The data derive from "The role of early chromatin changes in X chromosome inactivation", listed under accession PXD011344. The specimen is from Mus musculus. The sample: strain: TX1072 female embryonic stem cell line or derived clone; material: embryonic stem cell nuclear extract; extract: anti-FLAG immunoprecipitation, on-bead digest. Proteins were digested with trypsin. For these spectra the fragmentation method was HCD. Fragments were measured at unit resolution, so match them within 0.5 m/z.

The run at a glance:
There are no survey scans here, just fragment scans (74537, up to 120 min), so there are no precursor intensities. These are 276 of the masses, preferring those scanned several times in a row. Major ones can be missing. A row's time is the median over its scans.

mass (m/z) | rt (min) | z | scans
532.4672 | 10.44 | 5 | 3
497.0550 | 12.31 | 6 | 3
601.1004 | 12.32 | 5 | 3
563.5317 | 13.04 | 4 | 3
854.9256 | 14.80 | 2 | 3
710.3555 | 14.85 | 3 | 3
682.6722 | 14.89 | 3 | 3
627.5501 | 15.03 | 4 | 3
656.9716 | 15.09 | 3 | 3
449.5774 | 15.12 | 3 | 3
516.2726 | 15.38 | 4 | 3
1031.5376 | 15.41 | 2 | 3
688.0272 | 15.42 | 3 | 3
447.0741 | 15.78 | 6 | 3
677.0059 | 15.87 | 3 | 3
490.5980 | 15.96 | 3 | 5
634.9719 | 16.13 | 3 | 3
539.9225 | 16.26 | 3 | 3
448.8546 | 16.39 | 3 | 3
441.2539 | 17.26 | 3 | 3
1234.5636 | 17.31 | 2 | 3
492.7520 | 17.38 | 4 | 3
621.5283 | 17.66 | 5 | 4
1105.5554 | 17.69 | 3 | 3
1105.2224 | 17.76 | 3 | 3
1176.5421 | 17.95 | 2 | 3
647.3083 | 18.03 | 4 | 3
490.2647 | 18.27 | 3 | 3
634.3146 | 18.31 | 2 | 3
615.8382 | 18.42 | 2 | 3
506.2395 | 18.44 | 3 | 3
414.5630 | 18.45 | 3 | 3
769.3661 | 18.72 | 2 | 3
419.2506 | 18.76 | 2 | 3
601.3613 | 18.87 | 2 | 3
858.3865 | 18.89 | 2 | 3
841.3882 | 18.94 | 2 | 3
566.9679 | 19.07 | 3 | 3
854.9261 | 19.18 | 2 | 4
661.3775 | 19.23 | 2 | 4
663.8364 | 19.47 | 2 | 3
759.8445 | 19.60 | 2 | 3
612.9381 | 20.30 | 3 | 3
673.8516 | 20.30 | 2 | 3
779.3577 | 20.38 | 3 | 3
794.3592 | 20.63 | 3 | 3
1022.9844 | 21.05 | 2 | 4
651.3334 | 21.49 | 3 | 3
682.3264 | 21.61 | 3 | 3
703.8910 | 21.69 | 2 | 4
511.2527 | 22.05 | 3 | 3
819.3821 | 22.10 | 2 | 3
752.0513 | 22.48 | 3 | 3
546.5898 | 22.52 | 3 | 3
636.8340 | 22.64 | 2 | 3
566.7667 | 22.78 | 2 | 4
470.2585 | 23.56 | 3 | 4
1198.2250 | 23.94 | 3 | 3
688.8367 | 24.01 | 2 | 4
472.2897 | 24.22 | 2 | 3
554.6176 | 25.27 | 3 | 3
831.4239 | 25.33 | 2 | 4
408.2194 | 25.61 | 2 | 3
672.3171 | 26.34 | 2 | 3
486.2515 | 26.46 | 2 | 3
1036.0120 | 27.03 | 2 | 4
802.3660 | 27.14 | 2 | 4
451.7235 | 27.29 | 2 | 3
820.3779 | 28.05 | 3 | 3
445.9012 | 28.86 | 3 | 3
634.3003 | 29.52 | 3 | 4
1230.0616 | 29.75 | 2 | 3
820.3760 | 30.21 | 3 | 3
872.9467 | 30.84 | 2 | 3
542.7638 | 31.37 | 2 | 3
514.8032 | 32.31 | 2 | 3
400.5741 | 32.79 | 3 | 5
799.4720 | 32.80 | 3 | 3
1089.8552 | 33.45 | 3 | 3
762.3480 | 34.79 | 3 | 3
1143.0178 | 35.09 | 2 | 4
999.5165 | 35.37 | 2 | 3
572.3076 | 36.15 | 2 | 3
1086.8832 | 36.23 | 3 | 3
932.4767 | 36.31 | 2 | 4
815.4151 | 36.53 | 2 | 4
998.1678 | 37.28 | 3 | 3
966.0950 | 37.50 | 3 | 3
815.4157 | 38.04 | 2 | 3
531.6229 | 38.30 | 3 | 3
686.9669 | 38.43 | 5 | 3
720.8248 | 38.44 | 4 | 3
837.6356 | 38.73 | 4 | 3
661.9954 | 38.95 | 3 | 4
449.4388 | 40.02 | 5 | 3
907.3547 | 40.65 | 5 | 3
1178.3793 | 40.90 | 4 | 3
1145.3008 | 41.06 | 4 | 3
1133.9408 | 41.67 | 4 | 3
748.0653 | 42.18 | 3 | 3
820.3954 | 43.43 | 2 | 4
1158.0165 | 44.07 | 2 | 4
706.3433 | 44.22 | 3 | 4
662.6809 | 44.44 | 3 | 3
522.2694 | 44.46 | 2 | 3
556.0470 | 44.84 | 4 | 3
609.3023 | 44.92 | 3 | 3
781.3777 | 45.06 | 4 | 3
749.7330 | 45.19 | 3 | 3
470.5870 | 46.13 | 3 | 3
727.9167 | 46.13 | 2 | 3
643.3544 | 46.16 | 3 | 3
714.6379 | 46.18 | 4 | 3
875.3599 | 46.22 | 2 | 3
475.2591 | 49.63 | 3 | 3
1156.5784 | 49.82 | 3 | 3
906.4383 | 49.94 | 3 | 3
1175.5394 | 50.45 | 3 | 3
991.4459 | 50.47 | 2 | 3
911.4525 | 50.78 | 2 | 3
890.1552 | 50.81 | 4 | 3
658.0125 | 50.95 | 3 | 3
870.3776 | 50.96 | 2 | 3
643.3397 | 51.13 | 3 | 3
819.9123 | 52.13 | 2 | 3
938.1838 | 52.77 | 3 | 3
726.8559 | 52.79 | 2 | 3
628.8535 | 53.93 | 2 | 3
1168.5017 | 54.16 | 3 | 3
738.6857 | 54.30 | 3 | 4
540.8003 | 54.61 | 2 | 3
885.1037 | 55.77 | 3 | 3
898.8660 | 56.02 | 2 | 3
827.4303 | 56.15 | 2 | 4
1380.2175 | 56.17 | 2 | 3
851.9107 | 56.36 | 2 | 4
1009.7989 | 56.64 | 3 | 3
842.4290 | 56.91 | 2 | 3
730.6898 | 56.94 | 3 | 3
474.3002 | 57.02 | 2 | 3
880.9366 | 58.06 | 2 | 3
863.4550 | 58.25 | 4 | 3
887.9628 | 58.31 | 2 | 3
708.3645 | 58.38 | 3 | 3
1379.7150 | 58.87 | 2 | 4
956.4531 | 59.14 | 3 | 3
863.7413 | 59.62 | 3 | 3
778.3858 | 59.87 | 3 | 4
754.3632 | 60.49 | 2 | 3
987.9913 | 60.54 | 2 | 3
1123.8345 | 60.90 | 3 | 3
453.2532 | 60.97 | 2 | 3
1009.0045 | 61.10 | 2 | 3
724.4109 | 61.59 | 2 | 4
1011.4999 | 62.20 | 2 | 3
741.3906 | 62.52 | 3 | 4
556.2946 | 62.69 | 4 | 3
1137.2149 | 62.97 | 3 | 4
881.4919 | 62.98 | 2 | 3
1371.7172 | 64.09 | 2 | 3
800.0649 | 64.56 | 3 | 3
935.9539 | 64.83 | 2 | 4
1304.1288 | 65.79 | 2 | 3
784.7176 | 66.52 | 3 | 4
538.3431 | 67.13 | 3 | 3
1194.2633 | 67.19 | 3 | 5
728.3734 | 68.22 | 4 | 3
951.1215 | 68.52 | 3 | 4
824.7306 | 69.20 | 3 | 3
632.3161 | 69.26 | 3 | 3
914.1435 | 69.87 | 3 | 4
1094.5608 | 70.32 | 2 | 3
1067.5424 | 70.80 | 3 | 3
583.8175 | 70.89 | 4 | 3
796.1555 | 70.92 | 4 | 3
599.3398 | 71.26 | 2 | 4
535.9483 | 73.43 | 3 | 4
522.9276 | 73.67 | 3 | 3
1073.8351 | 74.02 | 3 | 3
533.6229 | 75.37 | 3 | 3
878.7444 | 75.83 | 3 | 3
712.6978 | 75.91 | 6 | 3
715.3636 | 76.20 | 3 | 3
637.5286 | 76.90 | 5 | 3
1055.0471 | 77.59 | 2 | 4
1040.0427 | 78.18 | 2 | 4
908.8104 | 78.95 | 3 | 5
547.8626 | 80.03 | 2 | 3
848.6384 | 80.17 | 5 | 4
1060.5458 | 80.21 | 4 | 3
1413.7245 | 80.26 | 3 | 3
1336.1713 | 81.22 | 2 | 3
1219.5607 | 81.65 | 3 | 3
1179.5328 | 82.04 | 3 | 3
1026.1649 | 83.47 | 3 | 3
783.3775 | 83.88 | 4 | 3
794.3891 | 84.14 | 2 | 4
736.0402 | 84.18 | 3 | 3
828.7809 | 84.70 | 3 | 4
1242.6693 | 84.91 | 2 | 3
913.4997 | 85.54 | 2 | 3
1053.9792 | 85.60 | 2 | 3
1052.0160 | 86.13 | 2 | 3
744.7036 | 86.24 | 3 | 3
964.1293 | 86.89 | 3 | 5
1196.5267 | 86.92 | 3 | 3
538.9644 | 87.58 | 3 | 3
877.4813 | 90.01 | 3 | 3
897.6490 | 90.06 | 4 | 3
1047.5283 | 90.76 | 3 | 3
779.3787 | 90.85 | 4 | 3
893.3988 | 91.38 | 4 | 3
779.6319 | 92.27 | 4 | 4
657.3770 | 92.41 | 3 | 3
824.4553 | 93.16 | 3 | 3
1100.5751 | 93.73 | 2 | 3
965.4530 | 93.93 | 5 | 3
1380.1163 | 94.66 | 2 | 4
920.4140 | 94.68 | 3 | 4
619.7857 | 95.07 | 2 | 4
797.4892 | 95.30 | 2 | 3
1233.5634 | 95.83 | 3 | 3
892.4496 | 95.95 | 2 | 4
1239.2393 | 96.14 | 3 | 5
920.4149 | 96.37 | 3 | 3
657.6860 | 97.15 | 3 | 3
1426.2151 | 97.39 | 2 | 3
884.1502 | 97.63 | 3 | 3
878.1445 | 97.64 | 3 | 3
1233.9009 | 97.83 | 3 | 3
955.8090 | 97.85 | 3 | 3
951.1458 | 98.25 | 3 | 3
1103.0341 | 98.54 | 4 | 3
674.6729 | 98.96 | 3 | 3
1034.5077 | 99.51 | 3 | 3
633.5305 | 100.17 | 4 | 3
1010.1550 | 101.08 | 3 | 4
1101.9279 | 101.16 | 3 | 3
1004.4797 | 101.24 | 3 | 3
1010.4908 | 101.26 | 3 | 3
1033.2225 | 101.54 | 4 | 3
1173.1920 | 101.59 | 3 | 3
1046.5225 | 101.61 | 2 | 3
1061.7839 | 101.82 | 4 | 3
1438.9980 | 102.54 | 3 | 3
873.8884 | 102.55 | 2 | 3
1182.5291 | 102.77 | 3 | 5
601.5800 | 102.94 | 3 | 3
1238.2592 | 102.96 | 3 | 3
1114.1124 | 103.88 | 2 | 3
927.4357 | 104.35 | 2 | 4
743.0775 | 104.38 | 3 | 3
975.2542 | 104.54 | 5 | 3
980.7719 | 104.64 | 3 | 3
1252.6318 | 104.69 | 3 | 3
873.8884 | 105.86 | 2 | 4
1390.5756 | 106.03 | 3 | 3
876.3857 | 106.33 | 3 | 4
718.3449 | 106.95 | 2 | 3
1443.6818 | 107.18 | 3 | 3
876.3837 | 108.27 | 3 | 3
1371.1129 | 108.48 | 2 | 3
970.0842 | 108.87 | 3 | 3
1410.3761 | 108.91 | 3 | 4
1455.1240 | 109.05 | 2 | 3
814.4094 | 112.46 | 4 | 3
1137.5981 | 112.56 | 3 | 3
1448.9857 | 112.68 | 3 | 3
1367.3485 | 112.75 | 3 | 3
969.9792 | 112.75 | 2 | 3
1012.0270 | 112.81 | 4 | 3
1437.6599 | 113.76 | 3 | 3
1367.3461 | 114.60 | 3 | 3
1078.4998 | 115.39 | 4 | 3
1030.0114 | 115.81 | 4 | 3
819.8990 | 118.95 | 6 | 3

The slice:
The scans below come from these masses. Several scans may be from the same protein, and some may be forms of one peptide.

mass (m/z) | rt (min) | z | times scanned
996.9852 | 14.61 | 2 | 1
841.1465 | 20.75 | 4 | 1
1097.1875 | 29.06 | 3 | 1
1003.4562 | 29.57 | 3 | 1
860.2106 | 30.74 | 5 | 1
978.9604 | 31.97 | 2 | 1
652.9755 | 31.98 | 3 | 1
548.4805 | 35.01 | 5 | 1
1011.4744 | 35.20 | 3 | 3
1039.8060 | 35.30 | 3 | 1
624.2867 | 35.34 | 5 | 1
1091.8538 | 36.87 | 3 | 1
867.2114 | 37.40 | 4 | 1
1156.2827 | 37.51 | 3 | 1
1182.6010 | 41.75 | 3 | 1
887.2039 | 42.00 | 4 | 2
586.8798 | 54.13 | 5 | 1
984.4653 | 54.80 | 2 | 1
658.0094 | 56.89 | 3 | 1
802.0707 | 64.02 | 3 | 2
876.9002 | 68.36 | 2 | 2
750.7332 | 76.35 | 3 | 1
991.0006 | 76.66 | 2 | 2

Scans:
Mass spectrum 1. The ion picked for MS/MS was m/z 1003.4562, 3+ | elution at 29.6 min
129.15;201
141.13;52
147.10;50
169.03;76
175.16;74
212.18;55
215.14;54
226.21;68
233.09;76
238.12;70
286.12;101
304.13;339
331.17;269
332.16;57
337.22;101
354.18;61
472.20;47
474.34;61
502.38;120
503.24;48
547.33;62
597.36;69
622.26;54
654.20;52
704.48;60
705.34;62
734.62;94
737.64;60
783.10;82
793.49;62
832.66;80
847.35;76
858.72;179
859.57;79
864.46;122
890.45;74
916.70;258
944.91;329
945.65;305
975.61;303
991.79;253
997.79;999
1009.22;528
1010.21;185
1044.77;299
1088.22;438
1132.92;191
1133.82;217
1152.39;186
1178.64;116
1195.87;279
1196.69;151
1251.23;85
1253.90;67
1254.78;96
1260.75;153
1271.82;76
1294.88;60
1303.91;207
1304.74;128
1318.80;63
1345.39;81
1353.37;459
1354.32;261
Assignment: APC(+31.99)VSESQSAGAGPANAATQGKEGPYSEPSK - 0.90
Source protein: PALM2-AKAP2 fusion protein (Pakap, O54931)
Peak labels: 997.79 [prec-H2O+++], 1009.22 [y21++], 1353.37 [y28++], 1088.22 [y23++], 304.13 [b3], 1044.77 [y22++], 1195.87 [y25++], 331.17 [y3], 916.70 [y18++], 1303.91 [y27++], 129.15 [y1-H2O], 1152.39 [y24++], 864.46 [y8], 1178.64 [y11], 286.12 [b3-H2O], 1251.23 [y26-H2O++], 832.66 [y16++], 169.03 [b2], 847.35 [y8-NH3], 547.33 [y5], 704.48 [y13++], 141.13 [a2], 147.10 [y1], 472.20 [b5-H2O]

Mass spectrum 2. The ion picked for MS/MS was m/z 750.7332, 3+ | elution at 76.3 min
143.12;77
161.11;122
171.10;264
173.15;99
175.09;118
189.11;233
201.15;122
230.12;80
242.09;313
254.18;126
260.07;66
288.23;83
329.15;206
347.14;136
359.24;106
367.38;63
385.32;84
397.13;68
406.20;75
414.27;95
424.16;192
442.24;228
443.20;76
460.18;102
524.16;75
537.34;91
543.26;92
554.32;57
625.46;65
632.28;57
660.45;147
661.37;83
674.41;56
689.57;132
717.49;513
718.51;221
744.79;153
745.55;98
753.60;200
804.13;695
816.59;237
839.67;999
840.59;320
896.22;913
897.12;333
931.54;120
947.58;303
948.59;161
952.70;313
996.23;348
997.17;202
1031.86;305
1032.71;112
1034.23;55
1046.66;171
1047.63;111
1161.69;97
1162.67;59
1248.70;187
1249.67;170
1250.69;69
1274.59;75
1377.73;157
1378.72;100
Assignment: STASLLATQESDVMVGPFKLR - 0.99
Source protein: PALM2-AKAP2 fusion protein (Pakap, O54931)
Peak labels: 839.67 [y15++], 896.22 [y16++], 804.13 [y14++], 717.49 [y6], 996.23 [y18++], 952.70 [y17++], 242.09 [b3-H2O], 1031.86 [y19++], 947.58 [y8], 171.10 [b2-H2O], 816.59 [y7], 189.11 [b2], 442.24 [b5-H2O], 718.51 [y6 iso1], 329.15 [b4-H2O], 753.60 [y13++], 1248.70 [y11], 1046.66 [y9], 1249.67 [y11 iso1], 948.59 [y8 iso1], 1377.73 [y12], 660.45 [y5], 347.14 [b4], 689.57 [y12++], 161.11 [a2], 175.09 [y1], 1047.63 [y9 iso1], 359.24 [y6++], 460.18 [b5 or y12+++], 1378.72 [y12 iso1], 1161.69 [y10], 288.23 [y2], 661.37 [y5 iso1], 443.20 [b5-H2O iso1], 524.16 [y9++], 260.07 [b3], 1162.67 [y10 iso1]

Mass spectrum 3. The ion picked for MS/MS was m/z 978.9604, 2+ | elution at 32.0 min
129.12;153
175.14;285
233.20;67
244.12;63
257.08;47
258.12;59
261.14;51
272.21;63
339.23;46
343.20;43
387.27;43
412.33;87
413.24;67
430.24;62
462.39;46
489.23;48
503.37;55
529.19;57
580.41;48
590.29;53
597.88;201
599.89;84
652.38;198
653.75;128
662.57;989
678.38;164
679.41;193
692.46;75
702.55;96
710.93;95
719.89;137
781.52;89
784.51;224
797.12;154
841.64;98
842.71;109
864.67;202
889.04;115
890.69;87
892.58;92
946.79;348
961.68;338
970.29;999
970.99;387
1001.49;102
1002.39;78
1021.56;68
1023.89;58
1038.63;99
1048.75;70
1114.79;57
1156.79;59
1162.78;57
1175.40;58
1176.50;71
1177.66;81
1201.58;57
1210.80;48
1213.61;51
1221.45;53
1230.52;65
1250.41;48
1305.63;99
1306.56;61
Assignment: LFEEDEREKEQFCVR - 0.99
Source protein: PALM2-AKAP2 fusion protein (Pakap, O54931)
Peak labels: 970.29 [prec-H2O++], 662.57 [y10++], 175.14 [y1], 784.51 [y12++], 597.88 [y9++], 652.38 [y5], 719.89 [y11++], 842.71 [b13++], 1038.63 [y8], 1305.63 [b10], 710.93 [y11-H2O++], 781.52 [y6], 1177.66 [y9-NH3], 1021.56 [y8-NH3], 233.20 [a2], 1306.56 [b10 iso1], 261.14 [b2], 257.08 [y2-NH3]

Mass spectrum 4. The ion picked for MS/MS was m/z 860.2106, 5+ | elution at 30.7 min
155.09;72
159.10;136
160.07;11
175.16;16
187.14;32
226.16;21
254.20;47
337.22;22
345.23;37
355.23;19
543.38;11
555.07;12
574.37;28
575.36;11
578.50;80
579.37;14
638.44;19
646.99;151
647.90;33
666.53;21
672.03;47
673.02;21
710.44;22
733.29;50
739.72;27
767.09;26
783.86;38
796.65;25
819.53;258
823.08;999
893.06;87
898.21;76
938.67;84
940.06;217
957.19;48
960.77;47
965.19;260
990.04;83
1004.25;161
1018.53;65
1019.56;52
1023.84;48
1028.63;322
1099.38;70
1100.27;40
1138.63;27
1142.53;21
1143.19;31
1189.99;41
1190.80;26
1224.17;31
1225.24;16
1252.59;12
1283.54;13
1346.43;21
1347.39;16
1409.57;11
Assignment: SVPGVTSTPHSKDHSSPFYSPSHNGLLADHHESLDNDVAR as its M+2 isotope - 0.80; else SVPGVTSTPHSKDHSSPFYSPSHN(+0.98)GLLADHHESLDNDVAR as its M+1 isotope - 0.05
Source protein: PALM2-AKAP2 fusion protein (Pakap, O54931)
Peak labels under the best match: 940.06 [b27+++], 646.99 [y11++], 159.10 [a2], 938.67 [y17++], 578.50 [y10++], 1018.53 [y9], 1019.56 [y9 iso1], 345.23 [y3], 187.14 [b2], 1224.17 [y22++], 574.37 [y5], 1138.63 [y10-NH3], 796.65 [y14++], 1346.43 [y24++], 175.16 [y1], 575.36 [y5 iso1]

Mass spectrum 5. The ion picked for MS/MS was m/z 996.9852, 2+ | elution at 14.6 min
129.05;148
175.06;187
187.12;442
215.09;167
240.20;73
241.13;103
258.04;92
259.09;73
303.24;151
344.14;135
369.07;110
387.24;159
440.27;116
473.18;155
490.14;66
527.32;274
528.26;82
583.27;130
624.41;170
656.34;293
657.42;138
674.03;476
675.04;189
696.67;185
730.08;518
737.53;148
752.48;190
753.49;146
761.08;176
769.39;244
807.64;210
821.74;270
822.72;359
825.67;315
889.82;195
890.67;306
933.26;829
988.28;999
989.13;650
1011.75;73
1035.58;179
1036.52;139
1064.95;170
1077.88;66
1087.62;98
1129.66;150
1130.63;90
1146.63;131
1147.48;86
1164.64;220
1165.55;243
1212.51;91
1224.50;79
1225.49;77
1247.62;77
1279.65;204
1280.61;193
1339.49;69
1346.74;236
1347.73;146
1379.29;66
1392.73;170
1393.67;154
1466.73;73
Assignment: TIEEQLDEEHLESHRK - 0.99
Source protein: PALM2-AKAP2 fusion protein (Pakap, O54931)
Peak labels: 988.28 [prec-H2O++], 187.12 [a2], 825.67 [y13++], 656.34 [y5], 527.32 [y4], 769.39 [y6], 1164.64 [y9], 1279.65 [y10], 1280.61 [y10 iso1], 752.48 [y6-NH3], 1035.58 [y8], 761.08 [y12++], 1392.73 [y11], 215.09 [b2], 473.18 [b4], 1393.67 [y11 iso1], 303.24 [y2], 129.05 [y1-H2O], 1036.52 [y8 iso1], 657.42 [y5 iso1], 344.14 [b3], 1146.63 [y9-H2O], 583.27 [b5-H2O], 440.27 [y3], 1087.62 [b9], 1147.48 [y9-H2O iso1], 528.26 [y4 iso1], 1224.50 [b10], 1466.73 [b12]

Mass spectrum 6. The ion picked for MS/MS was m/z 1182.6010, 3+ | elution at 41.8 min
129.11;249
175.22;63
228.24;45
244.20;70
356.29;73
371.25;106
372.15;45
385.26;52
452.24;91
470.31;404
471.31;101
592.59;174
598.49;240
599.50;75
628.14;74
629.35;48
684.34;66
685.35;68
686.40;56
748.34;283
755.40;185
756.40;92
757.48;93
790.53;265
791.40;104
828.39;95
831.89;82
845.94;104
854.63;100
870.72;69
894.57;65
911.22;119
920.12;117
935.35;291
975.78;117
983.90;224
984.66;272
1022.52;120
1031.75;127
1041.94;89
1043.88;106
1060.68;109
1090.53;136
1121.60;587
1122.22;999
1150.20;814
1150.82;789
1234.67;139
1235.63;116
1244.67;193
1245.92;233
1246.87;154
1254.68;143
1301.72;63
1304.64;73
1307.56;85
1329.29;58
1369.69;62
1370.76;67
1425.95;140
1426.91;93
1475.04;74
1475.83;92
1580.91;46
Assignment: IEKVKPPPS(+79.97)PTTEGPSLQPDLAPEEAAGTQRPK - 0.80
Source protein: PALM2-AKAP2 fusion protein (Pakap, O54931), if the peptide is right
Peak labels: 1150.20 [prec-H3PO4+++], 470.31 [b4], 935.35 [b18-H3PO4++], 790.53 [y15++], 129.11 [y1-H2O], 598.49 [b5], 1245.92 [y24++], 592.59 [y11++], 1254.68 [y12 or b11], 1425.95 [y28-H3PO4++ or y27++], 1090.53 [b20++], 1031.75 [y20++], 1022.52 [y20-H2O++], 911.22 [y17++ or b17-H2O++], 920.12 [b17++], 371.25 [b3], 471.31 [b4 iso1], 854.63 [y16++ or b16-H2O++], 828.39 [y8], 757.48 [y7], 452.24 [b4-H2O], 599.50 [b5 iso1], 1475.04 [y28++], 244.20 [y2], 684.34 [y13++]

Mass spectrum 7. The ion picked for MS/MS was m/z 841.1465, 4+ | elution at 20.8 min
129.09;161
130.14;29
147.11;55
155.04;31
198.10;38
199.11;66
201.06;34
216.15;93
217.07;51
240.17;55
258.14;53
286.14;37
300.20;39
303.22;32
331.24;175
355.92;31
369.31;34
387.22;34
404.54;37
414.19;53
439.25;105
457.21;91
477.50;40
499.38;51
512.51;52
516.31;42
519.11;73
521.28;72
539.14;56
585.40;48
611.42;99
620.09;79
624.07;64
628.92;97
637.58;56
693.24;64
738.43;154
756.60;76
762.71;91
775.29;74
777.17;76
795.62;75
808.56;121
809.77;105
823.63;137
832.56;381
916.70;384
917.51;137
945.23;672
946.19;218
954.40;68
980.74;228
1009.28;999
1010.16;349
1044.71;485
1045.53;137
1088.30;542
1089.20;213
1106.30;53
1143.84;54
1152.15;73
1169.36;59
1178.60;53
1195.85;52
Against scan 1, the neutral mass is about 353.21 Da heavier. The peaks in common include scan 1's y11, y16++, y18++, y21++, y22++, y23++, y24++ and y25++.
Assignment: EQKAPCVSESQSAGAGPANAATQGKEGPYSEPSK - 0.99
Source protein: PALM2-AKAP2 fusion protein (Pakap, O54931)
Peak labels: 1009.28 [y21++], 945.23 [y19++], 1088.30 [y23++], 1044.71 [y22++], 916.70 [y18++], 832.56 [y16++], 980.74 [y20++], 331.24 [y3], 129.09 [y1-H2O], 738.43 [b7-H2O], 439.25 [b4-H2O], 611.42 [y18+++], 216.15 [y2-H2O], 762.71 [y24-H2O+++ or y24-NH3+++], 457.21 [b4], 1152.15 [y24++], 954.40 [b9-H2O], 240.17 [b2-H2O], 147.11 [y1], 258.14 [b2], 1178.60 [y11], 1195.85 [y25++]

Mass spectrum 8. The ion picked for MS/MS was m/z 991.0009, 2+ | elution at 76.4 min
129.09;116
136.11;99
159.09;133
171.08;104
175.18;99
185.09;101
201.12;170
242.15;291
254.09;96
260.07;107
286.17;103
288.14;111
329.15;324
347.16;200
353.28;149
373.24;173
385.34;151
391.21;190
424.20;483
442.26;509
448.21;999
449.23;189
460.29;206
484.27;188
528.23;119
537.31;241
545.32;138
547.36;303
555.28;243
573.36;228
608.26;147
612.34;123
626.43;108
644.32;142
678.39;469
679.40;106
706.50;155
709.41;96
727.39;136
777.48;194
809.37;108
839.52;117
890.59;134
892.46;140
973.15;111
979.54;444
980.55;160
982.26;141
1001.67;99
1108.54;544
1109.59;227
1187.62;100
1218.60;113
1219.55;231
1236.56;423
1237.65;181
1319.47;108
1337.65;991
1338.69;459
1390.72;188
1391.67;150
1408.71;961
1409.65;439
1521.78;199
Against scan 2, the neutral mass is about 269.19 Da lighter. Shared peaks include that scan's b3 and b4. Moved by the same mass: scan 2's y5 to 391.21 (y3 here), y6 to 448.21 (y4 here), y7 to 547.36 (y5 here), y8 to 678.39 (y6 here), y9 to 777.48 (y7 here).
Assignment: STASLLATQESDVMVGPFK - 0.99
Source protein: PALM2-AKAP2 fusion protein (Pakap, O54931)
Peak labels: 448.21 [y4], 1337.65 [y12], 1408.71 [y13], 1108.54 [y10], 442.26 [b5-H2O], 678.39 [y6], 1338.69 [y12 iso1], 979.54 [y9], 1409.65 [y13 iso1], 1236.56 [y11], 329.15 [b4-H2O], 547.36 [y5], 242.15 [b3-H2O], 1219.55 [y11-NH3], 573.36 [b6], 1109.59 [y10 iso1], 460.29 [b5], 347.16 [b4], 1521.78 [y14], 777.48 [y7], 391.21 [y3], 449.23 [y4 iso1], 1390.72 [y13-H2O], 1237.65 [y11 iso1], 373.24 [y3-H2O], 980.55 [y9 iso1], 644.32 [b7], 982.26 [prec-H2O++], 892.46 [y8], 545.32 [a6], 727.39 [b8-H2O], 129.09 [y1-H2O], 1218.60 [y11-H2O], 626.43 [b7-H2O], 260.07 [b3], 679.40 [y6 iso1], 171.08 [b2-H2O], 1187.62 [b12-NH3]

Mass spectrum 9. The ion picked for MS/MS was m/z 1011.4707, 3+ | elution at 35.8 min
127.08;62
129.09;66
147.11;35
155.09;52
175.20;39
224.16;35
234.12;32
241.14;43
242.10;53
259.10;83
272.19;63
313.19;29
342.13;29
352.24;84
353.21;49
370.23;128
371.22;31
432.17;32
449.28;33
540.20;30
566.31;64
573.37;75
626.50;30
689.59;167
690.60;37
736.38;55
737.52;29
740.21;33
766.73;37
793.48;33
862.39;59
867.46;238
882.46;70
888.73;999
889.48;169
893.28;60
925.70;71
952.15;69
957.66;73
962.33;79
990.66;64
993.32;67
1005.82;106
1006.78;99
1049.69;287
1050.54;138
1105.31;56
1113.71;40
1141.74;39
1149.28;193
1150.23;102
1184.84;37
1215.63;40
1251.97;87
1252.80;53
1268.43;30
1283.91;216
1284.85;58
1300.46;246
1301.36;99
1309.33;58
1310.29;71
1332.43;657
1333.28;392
Assignment: GPSQPPTAAQPSGPVNM(+15.99)EETRPEGGYFSK - 0.90
Source protein: PALM2-AKAP2 fusion protein (Pakap, O54931)
Peak labels: 888.73 [y25+++], 1332.43 [y25++], 1049.69 [y19++], 867.46 [y8-NH3], 1283.91 [y24++], 1149.28 [y21++], 370.23 [b4], 1005.82 [prec-H2O+++], 352.24 [b4-H2O], 957.66 [y17++], 129.09 [y1-H2O], 127.08 [a2], 736.38 [b8], 242.10 [b3], 155.09 [b2], 1113.71 [y20++], 1141.74 [y10], 1184.84 [y22++], 147.11 [y1], 224.16 [b3-H2O], 449.28 [b5-H2O], 234.12 [y2], 371.22 [b4 iso1], 737.52 [b8 iso1]

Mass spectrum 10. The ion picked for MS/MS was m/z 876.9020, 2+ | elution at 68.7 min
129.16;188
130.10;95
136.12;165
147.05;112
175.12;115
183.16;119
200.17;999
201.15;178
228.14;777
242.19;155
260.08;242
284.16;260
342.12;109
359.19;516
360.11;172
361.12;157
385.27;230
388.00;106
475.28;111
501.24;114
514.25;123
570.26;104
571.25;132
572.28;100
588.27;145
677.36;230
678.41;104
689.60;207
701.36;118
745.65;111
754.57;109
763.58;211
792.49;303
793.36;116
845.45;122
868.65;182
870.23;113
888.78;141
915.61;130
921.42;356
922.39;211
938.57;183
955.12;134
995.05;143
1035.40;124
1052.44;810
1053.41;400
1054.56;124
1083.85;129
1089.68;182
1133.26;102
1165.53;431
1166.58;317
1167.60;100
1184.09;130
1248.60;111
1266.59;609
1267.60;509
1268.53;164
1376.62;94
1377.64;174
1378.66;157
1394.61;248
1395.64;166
Assignment: NLMQTLMEDYETHK - 0.99
Source protein: PALM2-AKAP2 fusion protein (Pakap, O54931)
Peak labels: 200.17 [a2], 1052.44 [y8], 228.14 [b2], 1266.59 [y10], 359.19 [b3], 1267.60 [y10 iso1], 1165.53 [y9], 1053.41 [y8 iso1], 921.42 [y7], 1166.58 [y9 iso1], 792.49 [y6], 284.16 [y2], 1394.61 [y11], 677.36 [y5], 385.27 [y3], 763.58 [y12++], 922.39 [y7 iso1], 129.16 [y1-H2O], 1377.64 [y11-NH3], 360.11 [b3 iso1], 1395.64 [y11 iso1], 136.12 [imm Y], 1378.66 [y11-NH3 iso1], 588.27 [b5], 571.25 [b5-NH3], 1035.40 [y8-NH3], 514.25 [y4], 701.36 [b6], 793.36 [y6 iso1], 147.05 [y1], 1248.60 [y10-H2O], 342.12 [b3-NH3], 570.26 [b5-H2O], 678.41 [y5 iso1], 1376.62 [y11-H2O]

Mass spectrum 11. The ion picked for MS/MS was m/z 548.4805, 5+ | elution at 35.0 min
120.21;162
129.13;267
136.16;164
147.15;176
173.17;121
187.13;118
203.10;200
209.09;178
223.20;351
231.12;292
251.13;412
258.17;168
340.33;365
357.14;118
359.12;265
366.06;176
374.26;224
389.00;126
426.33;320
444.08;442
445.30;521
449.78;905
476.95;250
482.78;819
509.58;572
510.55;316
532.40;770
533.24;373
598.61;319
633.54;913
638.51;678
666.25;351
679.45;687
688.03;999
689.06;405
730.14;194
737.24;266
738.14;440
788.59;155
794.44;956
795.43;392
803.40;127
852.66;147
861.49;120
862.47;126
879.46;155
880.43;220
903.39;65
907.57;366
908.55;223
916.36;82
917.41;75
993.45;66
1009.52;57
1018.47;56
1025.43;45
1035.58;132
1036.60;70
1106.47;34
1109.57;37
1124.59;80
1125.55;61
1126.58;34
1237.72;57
Assignment: HLDGIEHTKEDVVTEQIDFSAARK - 0.99
Source protein: PALM2-AKAP2 fusion protein (Pakap, O54931)
Peak labels: 688.03 [b12++], 794.44 [y7], 633.54 [y11++], 532.40 [y5], 679.45 [y6], 638.51 [b11++], 445.30 [y4], 251.13 [b2], 795.43 [y7 iso1], 907.57 [y8], 340.33 [y6++], 223.20 [a2], 129.13 [y1-H2O], 737.24 [b13++], 374.26 [y3], 908.55 [y8 iso1], 147.15 [y1], 120.21 [imm F], 852.66 [b15++], 1035.58 [y9], 916.36 [b16++], 1036.60 [y9 iso1], 903.39 [b8], 1018.47 [y9-NH3]

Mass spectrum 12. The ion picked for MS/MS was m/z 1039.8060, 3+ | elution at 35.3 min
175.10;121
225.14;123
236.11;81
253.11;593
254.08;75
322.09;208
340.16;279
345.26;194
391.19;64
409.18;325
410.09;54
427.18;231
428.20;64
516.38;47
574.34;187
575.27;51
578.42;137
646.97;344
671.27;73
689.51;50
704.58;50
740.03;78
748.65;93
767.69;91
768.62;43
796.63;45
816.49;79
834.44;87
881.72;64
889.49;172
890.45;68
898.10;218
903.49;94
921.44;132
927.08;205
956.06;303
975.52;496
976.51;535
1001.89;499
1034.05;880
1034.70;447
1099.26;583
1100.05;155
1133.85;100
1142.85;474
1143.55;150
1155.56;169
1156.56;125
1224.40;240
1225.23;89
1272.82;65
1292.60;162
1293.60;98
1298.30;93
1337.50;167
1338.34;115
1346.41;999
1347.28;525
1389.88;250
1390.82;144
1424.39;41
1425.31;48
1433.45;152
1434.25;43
Assignment: DHSSPFYSPSHNGLLADHHESLDNDVAR - 0.99
Source protein: PALM2-AKAP2 fusion protein (Pakap, O54931)
Peak labels: 1346.41 [y24++], 1034.05 [prec-H2O+++], 253.11 [b2], 1099.26 [y20++], 1001.89 [y27+++], 1142.85 [y21++], 646.97 [y11++], 409.18 [b4-H2O], 956.06 [y26+++], 340.16 [b3], 1389.88 [y25++], 1224.40 [y22++], 427.18 [b4], 898.10 [y24+++], 322.09 [b3-H2O], 927.08 [y25+++], 345.26 [y3], 574.34 [y5], 889.49 [y8], 1155.56 [y10], 1292.60 [y11], 1433.45 [y26++], 578.42 [y10++], 921.44 [b8], 1156.56 [y10 iso1], 225.14 [a2], 175.10 [y1], 1293.60 [y11 iso1], 903.49 [b8-H2O], 834.44 [b7], 236.11 [b2-NH3], 740.03 [y13++], 671.27 [b6], 890.45 [y8 iso1], 1272.82 [b23++], 881.72 [y16++], 428.20 [b4 iso1], 410.09 [b4-H2O iso1], 575.27 [y5 iso1], 689.51 [y6], 704.58 [y12++], 796.63 [y14++], 1424.39 [y26-H2O++]

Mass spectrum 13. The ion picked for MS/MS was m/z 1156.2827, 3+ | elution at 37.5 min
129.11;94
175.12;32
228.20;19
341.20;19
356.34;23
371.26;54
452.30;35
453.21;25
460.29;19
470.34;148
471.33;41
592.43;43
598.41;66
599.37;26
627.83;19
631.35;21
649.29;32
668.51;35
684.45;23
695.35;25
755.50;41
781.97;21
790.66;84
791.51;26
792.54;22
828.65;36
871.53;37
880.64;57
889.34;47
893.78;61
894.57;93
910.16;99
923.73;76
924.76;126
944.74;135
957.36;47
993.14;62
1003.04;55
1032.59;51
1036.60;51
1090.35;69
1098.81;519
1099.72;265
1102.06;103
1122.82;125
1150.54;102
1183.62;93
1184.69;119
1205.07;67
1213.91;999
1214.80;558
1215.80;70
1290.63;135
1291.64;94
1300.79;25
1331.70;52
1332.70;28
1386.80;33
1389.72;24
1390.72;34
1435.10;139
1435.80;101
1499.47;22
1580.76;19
Assignment: IEKVKPPPSPTTEGPSLQPDLAPEEAAGTQRPK as its M+1 isotope - 0.90
Source protein: PALM2-AKAP2 fusion protein (Pakap, O54931)
Peak labels: 470.34 [b4], 1435.10 [y28++], 924.76 [y27+++], 129.11 [y1-H2O], 1183.62 [y11], 790.66 [y15++], 598.41 [b5], 1003.04 [y19++], 371.26 [b3], 592.43 [y11++], 471.33 [b4 iso1], 828.65 [y8], 452.30 [b4-H2O], 668.51 [y6-H2O], 1390.72 [b27++], 599.37 [b5 iso1], 695.35 [b6], 684.45 [y13++]

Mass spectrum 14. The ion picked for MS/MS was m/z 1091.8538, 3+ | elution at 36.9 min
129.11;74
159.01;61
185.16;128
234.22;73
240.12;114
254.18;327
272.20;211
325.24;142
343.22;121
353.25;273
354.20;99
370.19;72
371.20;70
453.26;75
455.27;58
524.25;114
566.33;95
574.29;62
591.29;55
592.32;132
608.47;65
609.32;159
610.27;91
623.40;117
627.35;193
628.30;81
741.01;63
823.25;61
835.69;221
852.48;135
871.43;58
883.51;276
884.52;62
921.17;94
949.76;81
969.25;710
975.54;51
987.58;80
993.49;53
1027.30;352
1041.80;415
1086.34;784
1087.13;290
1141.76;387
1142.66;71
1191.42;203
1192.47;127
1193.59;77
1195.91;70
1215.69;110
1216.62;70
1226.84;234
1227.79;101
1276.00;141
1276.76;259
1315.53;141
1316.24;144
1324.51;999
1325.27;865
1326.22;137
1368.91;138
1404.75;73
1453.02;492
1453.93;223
Assignment: EKGPSQPPTAAQPSGPVNMEETRPEGGYFSK - 0.90
Source protein: PALM2-AKAP2 fusion protein (Pakap, O54931)
Peak labels: 1324.51 [y25++], 1041.80 [y19++], 1141.76 [y10], 883.51 [y25+++], 1226.84 [y23++], 627.35 [b6], 609.32 [b6-H2O], 1276.00 [y24++], 240.12 [b2-H2O], 921.17 [y16++], 949.76 [y17++], 628.30 [b6 iso1], 129.11 [y1-H2O], 234.22 [y2], 1142.66 [y10 iso1], 1195.91 [b23++], 975.54 [b10-H2O]

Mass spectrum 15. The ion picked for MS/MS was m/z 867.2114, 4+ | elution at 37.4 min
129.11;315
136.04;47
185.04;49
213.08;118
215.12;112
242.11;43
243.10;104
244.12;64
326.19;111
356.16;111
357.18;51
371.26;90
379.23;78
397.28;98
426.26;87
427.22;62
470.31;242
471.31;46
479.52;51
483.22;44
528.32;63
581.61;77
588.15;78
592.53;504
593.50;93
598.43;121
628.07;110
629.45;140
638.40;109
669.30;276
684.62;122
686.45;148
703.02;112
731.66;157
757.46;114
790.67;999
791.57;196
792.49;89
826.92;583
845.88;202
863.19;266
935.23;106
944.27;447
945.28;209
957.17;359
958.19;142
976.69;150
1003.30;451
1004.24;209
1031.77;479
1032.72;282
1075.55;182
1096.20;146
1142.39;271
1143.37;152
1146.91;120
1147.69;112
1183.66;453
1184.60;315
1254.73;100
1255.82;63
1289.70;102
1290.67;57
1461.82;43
Assignment: IEKVKPPPSPTTEGPSLQPDLAPEEAAGTQRPK - 0.99
Source protein: PALM2-AKAP2 fusion protein (Pakap, O54931)
Peak labels: 790.67 [y15++], 592.53 [y11++], 1031.77 [y20++], 1183.66 [y11], 1003.30 [y19++], 944.27 [b18++], 957.17 [y28+++], 129.11 [y1-H2O], 1184.60 [y11 iso1], 1142.39 [b22++], 470.31 [b4], 731.66 [b14++], 976.69 [b9], 686.45 [y6], 1096.20 [y21++], 629.45 [y5], 684.62 [y13++], 598.43 [b5], 1146.91 [y22++], 757.46 [y7], 215.12 [a2], 703.02 [b13++], 628.07 [y12++], 638.40 [b12++], 935.23 [b18-H2O++], 243.10 [b2], 1254.73 [y12], 371.26 [b3], 379.23 [y7++], 588.15 [b11++], 1255.82 [y12 iso1], 528.32 [y4], 479.52 [y9++], 471.31 [b4 iso1], 1461.82 [b14]

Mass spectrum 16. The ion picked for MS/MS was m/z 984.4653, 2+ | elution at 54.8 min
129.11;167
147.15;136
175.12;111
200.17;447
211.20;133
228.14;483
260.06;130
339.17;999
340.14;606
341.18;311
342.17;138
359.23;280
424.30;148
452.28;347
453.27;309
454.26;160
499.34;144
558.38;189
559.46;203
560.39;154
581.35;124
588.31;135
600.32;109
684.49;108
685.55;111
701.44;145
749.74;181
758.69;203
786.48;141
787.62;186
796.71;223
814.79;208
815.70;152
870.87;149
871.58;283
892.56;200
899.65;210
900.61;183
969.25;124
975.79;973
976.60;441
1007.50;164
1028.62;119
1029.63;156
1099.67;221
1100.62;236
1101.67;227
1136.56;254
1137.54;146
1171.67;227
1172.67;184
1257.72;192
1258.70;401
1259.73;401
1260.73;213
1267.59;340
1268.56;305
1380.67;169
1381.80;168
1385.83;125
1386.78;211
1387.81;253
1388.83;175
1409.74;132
Relative to scan 10, the neutral mass is about 215.13 Da heavier. The peaks in common include that scan's b2, b3, b5, b6 and y1. Moved by the same mass: scan 10's y2 to 499.34 (y4 here), y3 to 600.32 (y5 here), y5 to 892.56 (y7 here), y6 to 1007.50 (y8 here), y7 to 1136.56 (y9 here).
Assignment: NLMQTLMEDYETHKSK - 0.99
Source protein: PALM2-AKAP2 fusion protein (Pakap, O54931)
Peak labels: 975.79 [prec-H2O++], 228.14 [b2], 200.17 [a2], 1267.59 [y10], 1268.56 [y10 iso1], 359.23 [b3], 1136.56 [y9], 892.56 [y7], 1380.67 [y11], 1381.80 [y11 iso1], 129.11 [y1-H2O], 1007.50 [y8], 870.87 [y14++], 1137.54 [y9 iso1], 701.44 [b6], 499.34 [y4], 147.15 [y1], 588.31 [b5], 211.20 [b2-NH3], 600.32 [y5], 684.49 [b6-NH3]

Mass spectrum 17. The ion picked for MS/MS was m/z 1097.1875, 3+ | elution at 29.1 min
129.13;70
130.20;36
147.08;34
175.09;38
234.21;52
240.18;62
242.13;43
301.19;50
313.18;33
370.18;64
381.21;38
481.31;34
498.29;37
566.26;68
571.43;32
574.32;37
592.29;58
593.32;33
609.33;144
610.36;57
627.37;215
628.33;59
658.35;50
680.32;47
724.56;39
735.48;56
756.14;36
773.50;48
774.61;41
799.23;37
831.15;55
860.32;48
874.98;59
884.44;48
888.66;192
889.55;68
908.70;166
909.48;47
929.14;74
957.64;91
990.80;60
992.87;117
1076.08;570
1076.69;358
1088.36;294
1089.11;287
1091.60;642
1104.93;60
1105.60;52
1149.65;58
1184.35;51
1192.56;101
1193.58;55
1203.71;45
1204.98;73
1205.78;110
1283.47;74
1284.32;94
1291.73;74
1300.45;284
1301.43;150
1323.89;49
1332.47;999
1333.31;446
Compared with scan 14, this peptide measures about 16.00 Da heavier. Shared peaks include scan 14's b6 and y2. Moved by the same mass, divided by the ion's charge: that scan's b23++ to 1203.71, y16++ to 929.14, y17++ to 957.64, y25++ to 1332.47, y25+++ to 888.66.
Assignment: EKGPSQPPTAAQPSGPVNM(+15.99)EETRPEGGYFSK - 0.99
Source protein: PALM2-AKAP2 fusion protein (Pakap, O54931)
Peak labels: 1332.47 [y25++], 1091.60 [prec-H2O+++], 627.37 [b6], 888.66 [y25+++], 609.33 [b6-H2O], 1192.56 [b12], 957.64 [y17++], 929.14 [y16++], 129.13 [y1-H2O], 240.18 [b2-H2O], 628.33 [b6 iso1], 1193.58 [b12 iso1], 234.21 [y2], 658.35 [y6], 301.19 [y5++], 884.44 [y8], 1203.71 [b23++], 381.21 [y3], 481.31 [b5-H2O], 147.08 [y1], 571.43 [y10++]

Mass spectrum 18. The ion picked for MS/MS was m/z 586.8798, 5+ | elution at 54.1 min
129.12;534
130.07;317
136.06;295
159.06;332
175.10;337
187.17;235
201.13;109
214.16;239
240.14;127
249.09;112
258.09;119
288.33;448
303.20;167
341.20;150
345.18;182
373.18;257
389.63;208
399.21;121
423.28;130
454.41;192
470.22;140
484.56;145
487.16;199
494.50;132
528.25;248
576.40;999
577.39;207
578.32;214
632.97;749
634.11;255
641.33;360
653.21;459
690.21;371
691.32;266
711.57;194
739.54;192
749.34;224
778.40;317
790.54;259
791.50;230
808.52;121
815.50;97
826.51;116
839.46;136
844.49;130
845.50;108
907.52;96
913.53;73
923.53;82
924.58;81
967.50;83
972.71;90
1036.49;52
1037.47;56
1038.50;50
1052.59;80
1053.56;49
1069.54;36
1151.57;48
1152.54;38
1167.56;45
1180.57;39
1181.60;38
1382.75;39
Assignment: WWNPPQEKTIEEQLDEEHLESHR - 0.99
Source protein: PALM2-AKAP2 fusion protein (Pakap, O54931)
Peak labels: 576.40 [y9++], 632.97 [y10++], 641.33 [y5], 175.10 [y1], 159.06 [imm W], 778.40 [y6], 373.18 [b2], 528.25 [y4], 187.17 [b2++], 389.63 [y6++], 487.16 [b3], 454.41 [y7++], 345.18 [a2], 341.20 [b5++], 470.22 [b3-NH3], 399.21 [y3], 815.50 [y20+++], 907.52 [y7], 1052.59 [y17-H2O++], 1036.49 [y8], 1151.57 [y9], 1167.56 [b9], 1152.54 [y9 iso1]

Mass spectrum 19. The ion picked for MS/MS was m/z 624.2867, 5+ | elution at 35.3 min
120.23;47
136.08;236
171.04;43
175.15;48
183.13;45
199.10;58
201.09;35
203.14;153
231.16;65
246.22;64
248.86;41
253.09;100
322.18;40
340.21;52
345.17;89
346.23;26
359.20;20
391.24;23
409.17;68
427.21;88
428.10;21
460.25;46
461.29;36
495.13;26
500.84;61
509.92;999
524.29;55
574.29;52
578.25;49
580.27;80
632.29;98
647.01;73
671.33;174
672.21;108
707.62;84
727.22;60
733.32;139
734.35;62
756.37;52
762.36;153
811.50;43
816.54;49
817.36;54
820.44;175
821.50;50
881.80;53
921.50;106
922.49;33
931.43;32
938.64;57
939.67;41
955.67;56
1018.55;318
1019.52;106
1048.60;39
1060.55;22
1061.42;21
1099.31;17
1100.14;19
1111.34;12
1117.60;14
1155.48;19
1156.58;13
The same neutral mass as scan 12, in a different charge state and at about the same time. The peaks in common include that scan's b2, b3, b4, b6, b8, y1, y5 and y11++.
Assignment: DHSSPFYSPSHNGLLADHHESLDNDVAR - 0.99
Source protein: PALM2-AKAP2 fusion protein (Pakap, O54931)
Peak labels: 1018.55 [y9], 136.08 [imm Y], 820.44 [b15++], 671.33 [b6], 762.36 [y21+++], 733.32 [y20+++], 921.50 [b8], 1019.52 [y9 iso1], 253.09 [b2], 345.17 [y3 or y6++], 427.21 [b4], 707.62 [b13++], 647.01 [y11++], 409.17 [b4-H2O], 246.22 [y2], 938.64 [y17++], 524.29 [b5], 340.21 [b3], 574.29 [y5], 175.15 [y1], 120.23 [imm F], 460.25 [y4], 322.18 [b3-H2O], 922.49 [b8 iso1], 428.10 [b4 iso1]

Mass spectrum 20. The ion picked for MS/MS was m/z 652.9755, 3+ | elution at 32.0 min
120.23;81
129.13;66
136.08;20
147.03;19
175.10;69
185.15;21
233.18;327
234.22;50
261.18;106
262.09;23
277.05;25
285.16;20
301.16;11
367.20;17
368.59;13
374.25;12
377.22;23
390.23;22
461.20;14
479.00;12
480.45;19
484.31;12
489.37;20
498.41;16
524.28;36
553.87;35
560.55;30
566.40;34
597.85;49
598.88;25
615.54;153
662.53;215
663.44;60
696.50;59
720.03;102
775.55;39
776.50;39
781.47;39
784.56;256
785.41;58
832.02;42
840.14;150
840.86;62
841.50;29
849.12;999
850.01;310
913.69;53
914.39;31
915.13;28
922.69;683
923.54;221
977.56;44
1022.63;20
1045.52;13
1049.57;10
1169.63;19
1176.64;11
The same neutral mass as scan 3, in a different charge state and at about the same time. Recurring here: that scan's b2, y1, y6, y9++, y10++, y11++ and y12++.
Assignment: LFEEDEREKEQFCVR - 0.99
Source protein: PALM2-AKAP2 fusion protein (Pakap, O54931)
Peak labels: 849.12 [y13++], 922.69 [y14++], 233.18 [a2], 784.56 [y12++], 662.53 [y10++], 615.54 [y14+++], 840.14 [y13-H2O++], 261.18 [b2], 720.03 [y11++], 120.23 [imm F], 175.10 [y1], 597.85 [y9++], 781.47 [y6], 775.55 [y12-H2O++], 524.28 [y4], 566.40 [y13+++], 377.22 [y3], 390.23 [b3]

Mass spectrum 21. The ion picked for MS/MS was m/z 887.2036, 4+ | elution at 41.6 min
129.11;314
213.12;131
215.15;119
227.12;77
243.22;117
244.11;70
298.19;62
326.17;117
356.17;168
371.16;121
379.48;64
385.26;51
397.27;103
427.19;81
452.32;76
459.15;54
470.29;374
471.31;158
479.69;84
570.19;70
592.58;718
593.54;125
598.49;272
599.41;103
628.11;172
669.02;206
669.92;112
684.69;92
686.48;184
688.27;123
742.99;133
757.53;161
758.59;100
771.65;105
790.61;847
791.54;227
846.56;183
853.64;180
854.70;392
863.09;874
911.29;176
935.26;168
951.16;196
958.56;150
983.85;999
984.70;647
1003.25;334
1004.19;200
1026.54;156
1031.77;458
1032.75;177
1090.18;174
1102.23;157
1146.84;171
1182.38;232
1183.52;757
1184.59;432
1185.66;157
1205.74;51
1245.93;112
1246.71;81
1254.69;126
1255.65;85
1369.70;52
Relative to scan 15, this peptide measures about 79.97 Da heavier. Shared peaks include that scan's y7, y7++, y11, y11++, y13++, y15++, y19++ and y20++. Shifted by that mass, divided by the ion's charge: scan 15's b13++ to 742.99, b14++ to 771.65, b22++ to 1182.38.
Assignment: IEKVKPPPS(+79.97)PTTEGPSLQPDLAPEEAAGTQRPK - 0.85; else IEKVKPPPSPT(+79.97)TEGPSLQPDLAPEEAAGTQRPK - 0.05
Source protein: PALM2-AKAP2 fusion protein (Pakap, O54931)
Peak labels under the best match: 863.09 [prec-H3PO4++++], 790.61 [y15++], 1183.52 [y11], 592.58 [y11++], 1031.77 [y20++], 1184.59 [y11 iso1], 854.70 [y16++], 470.29 [b4], 1003.25 [y19++], 129.11 [y1-H2O], 598.49 [b5], 1182.38 [b22++], 951.16 [y27+++ or y28-H3PO4+++], 686.48 [y6], 911.29 [y17++ or b17-H2O++], 1090.18 [b20++], 628.11 [b11++ or y12++], 1146.84 [y22++ or b21++], 935.26 [b18-H3PO4++], 757.53 [y7], 471.31 [b4 iso1], 1102.23 [y31+++], 958.56 [b9-H3PO4], 742.99 [b13++], 1254.69 [y12 or b11], 688.27 [y20+++], 371.16 [b3], 215.15 [a2], 243.22 [b2], 1245.93 [y24++], 771.65 [b14++], 599.41 [b5 iso1], 758.59 [y7 iso1], 684.69 [y13++], 479.69 [b9-H3PO4++ or y9++], 227.12 [y2-NH3], 452.32 [b4-H2O], 379.48 [y7++]

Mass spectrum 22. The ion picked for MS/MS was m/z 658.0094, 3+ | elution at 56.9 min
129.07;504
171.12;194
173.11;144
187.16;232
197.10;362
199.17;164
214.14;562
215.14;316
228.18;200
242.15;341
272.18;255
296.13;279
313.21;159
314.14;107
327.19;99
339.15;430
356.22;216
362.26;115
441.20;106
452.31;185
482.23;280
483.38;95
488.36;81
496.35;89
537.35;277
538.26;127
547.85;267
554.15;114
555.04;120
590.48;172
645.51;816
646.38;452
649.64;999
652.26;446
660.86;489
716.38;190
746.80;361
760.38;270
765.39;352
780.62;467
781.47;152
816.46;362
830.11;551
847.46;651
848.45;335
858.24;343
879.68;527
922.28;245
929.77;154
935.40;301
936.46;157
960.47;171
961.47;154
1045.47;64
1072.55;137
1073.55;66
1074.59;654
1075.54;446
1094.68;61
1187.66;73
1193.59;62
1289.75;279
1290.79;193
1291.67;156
Assignment: LTVVKDEDHGILDQFSR - 0.99
Source protein: PALM2-AKAP2 fusion protein (Pakap, O54931)
Peak labels: 830.11 [y14++], 879.68 [y15++], 660.86 [b12++], 780.62 [y13++], 652.26 [y5], 197.10 [b2-H2O], 765.39 [y6], 935.40 [y8], 296.13 [b3-H2O], 537.35 [y4], 547.85 [b10++], 187.16 [a2], 716.38 [y12++], 936.46 [y8 iso1], 929.77 [y16++], 1072.55 [y9], 538.26 [y4 iso1], 441.20 [b12+++], 1187.66 [y10], 1073.55 [y9 iso1], 1094.68 [b10]

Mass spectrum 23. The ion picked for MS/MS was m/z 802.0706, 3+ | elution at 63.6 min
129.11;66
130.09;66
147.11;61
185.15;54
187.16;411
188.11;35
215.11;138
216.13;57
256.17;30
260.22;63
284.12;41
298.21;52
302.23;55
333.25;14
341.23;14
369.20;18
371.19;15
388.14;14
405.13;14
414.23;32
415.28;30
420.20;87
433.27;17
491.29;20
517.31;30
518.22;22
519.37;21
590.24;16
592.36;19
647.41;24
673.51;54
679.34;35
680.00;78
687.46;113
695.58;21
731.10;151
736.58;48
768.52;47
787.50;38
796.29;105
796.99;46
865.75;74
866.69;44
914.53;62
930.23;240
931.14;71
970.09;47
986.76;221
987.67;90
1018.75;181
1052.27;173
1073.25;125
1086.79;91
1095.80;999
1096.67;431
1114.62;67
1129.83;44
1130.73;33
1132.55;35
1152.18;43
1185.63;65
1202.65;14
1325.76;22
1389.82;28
Assignment: TLSMIEEEIRAAQEREEELK - 0.99
Source protein: PALM2-AKAP2 fusion protein (Pakap, O54931)
Peak labels: 1095.80 [y18++], 187.16 [a2], 930.23 [y15++], 986.76 [y16++], 1052.27 [y17++], 731.10 [y18+++], 215.11 [b2], 1073.25 [b18++], 796.29 [prec-H2O+++], 1086.79 [y18-H2O++], 680.00 [y11++], 865.75 [y14++], 1114.62 [y9-NH3], 129.11 [y1-H2O], 260.22 [y2], 914.53 [y7-H2O], 147.11 [y1], 302.23 [b3], 736.58 [y12++], 768.52 [y19+++], 1129.83 [b19++], 1152.18 [y19++], 284.12 [b3-H2O], 647.41 [y5], 433.27 [b4]

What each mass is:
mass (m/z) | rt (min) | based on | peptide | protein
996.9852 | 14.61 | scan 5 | TIEEQLDEEHLESHRK | Pakap
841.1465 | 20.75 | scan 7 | EQKAPCVSESQSAGAGPANAATQGKEGPYSEPSK | Pakap
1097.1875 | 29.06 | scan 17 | EKGPSQPPTAAQPSGPVNM(+15.99)EETRPEGGYFSK | Pakap
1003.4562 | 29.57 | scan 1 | APC(+31.99)VSESQSAGAGPANAATQGKEGPYSEPSK | Pakap
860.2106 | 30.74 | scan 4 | SVPGVTSTPHSKDHSSPFYSPSHNGLLADHHESLDNDVAR as its M+2 isotope (uncertain) | Pakap
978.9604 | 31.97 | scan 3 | LFEEDEREKEQFCVR | Pakap
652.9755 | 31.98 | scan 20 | LFEEDEREKEQFCVR | Pakap
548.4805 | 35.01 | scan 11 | HLDGIEHTKEDVVTEQIDFSAARK | Pakap
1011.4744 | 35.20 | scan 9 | GPSQPPTAAQPSGPVNM(+15.99)EETRPEGGYFSK | Pakap
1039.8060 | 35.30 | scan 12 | DHSSPFYSPSHNGLLADHHESLDNDVAR | Pakap
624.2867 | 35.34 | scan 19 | DHSSPFYSPSHNGLLADHHESLDNDVAR | Pakap
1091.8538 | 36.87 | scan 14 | EKGPSQPPTAAQPSGPVNMEETRPEGGYFSK | Pakap
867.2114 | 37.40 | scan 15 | IEKVKPPPSPTTEGPSLQPDLAPEEAAGTQRPK | Pakap
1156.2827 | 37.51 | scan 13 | IEKVKPPPSPTTEGPSLQPDLAPEEAAGTQRPK as its M+1 isotope | Pakap
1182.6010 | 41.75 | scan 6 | IEKVKPPPS(+79.97)PTTEGPSLQPDLAPEEAAGTQRPK (uncertain) | Pakap, if the peptide is right
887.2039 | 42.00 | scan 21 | IEKVKPPPS(+79.97)PTTEGPSLQPDLAPEEAAGTQRPK (site uncertain) | Pakap
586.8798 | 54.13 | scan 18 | WWNPPQEKTIEEQLDEEHLESHR | Pakap
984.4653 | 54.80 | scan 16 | NLMQTLMEDYETHKSK | Pakap
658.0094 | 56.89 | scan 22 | LTVVKDEDHGILDQFSR | Pakap
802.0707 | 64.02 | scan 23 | TLSMIEEEIRAAQEREEELK | Pakap
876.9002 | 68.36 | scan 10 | NLMQTLMEDYETHK | Pakap
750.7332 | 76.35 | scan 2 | STASLLATQESDVMVGPFKLR | Pakap
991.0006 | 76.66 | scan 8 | STASLLATQESDVMVGPFK | Pakap

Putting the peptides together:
- Scans 1, 2, 3, 4, 5, 7, 8, 9, 10, 11, 12, 13, 14, 15, 16, 17, 18, 19, 20, 21, 22 and 23: 17 peptides of PALM2-AKAP2 fusion protein (Pakap, O54931). These scans cover residues 208-247, 389-403, 437-460, 522-545, 607-640, 661-677, 869-899, 908-928, 934-953 and 987-1035 of its 1089 residues. Scan 6 may belong here too.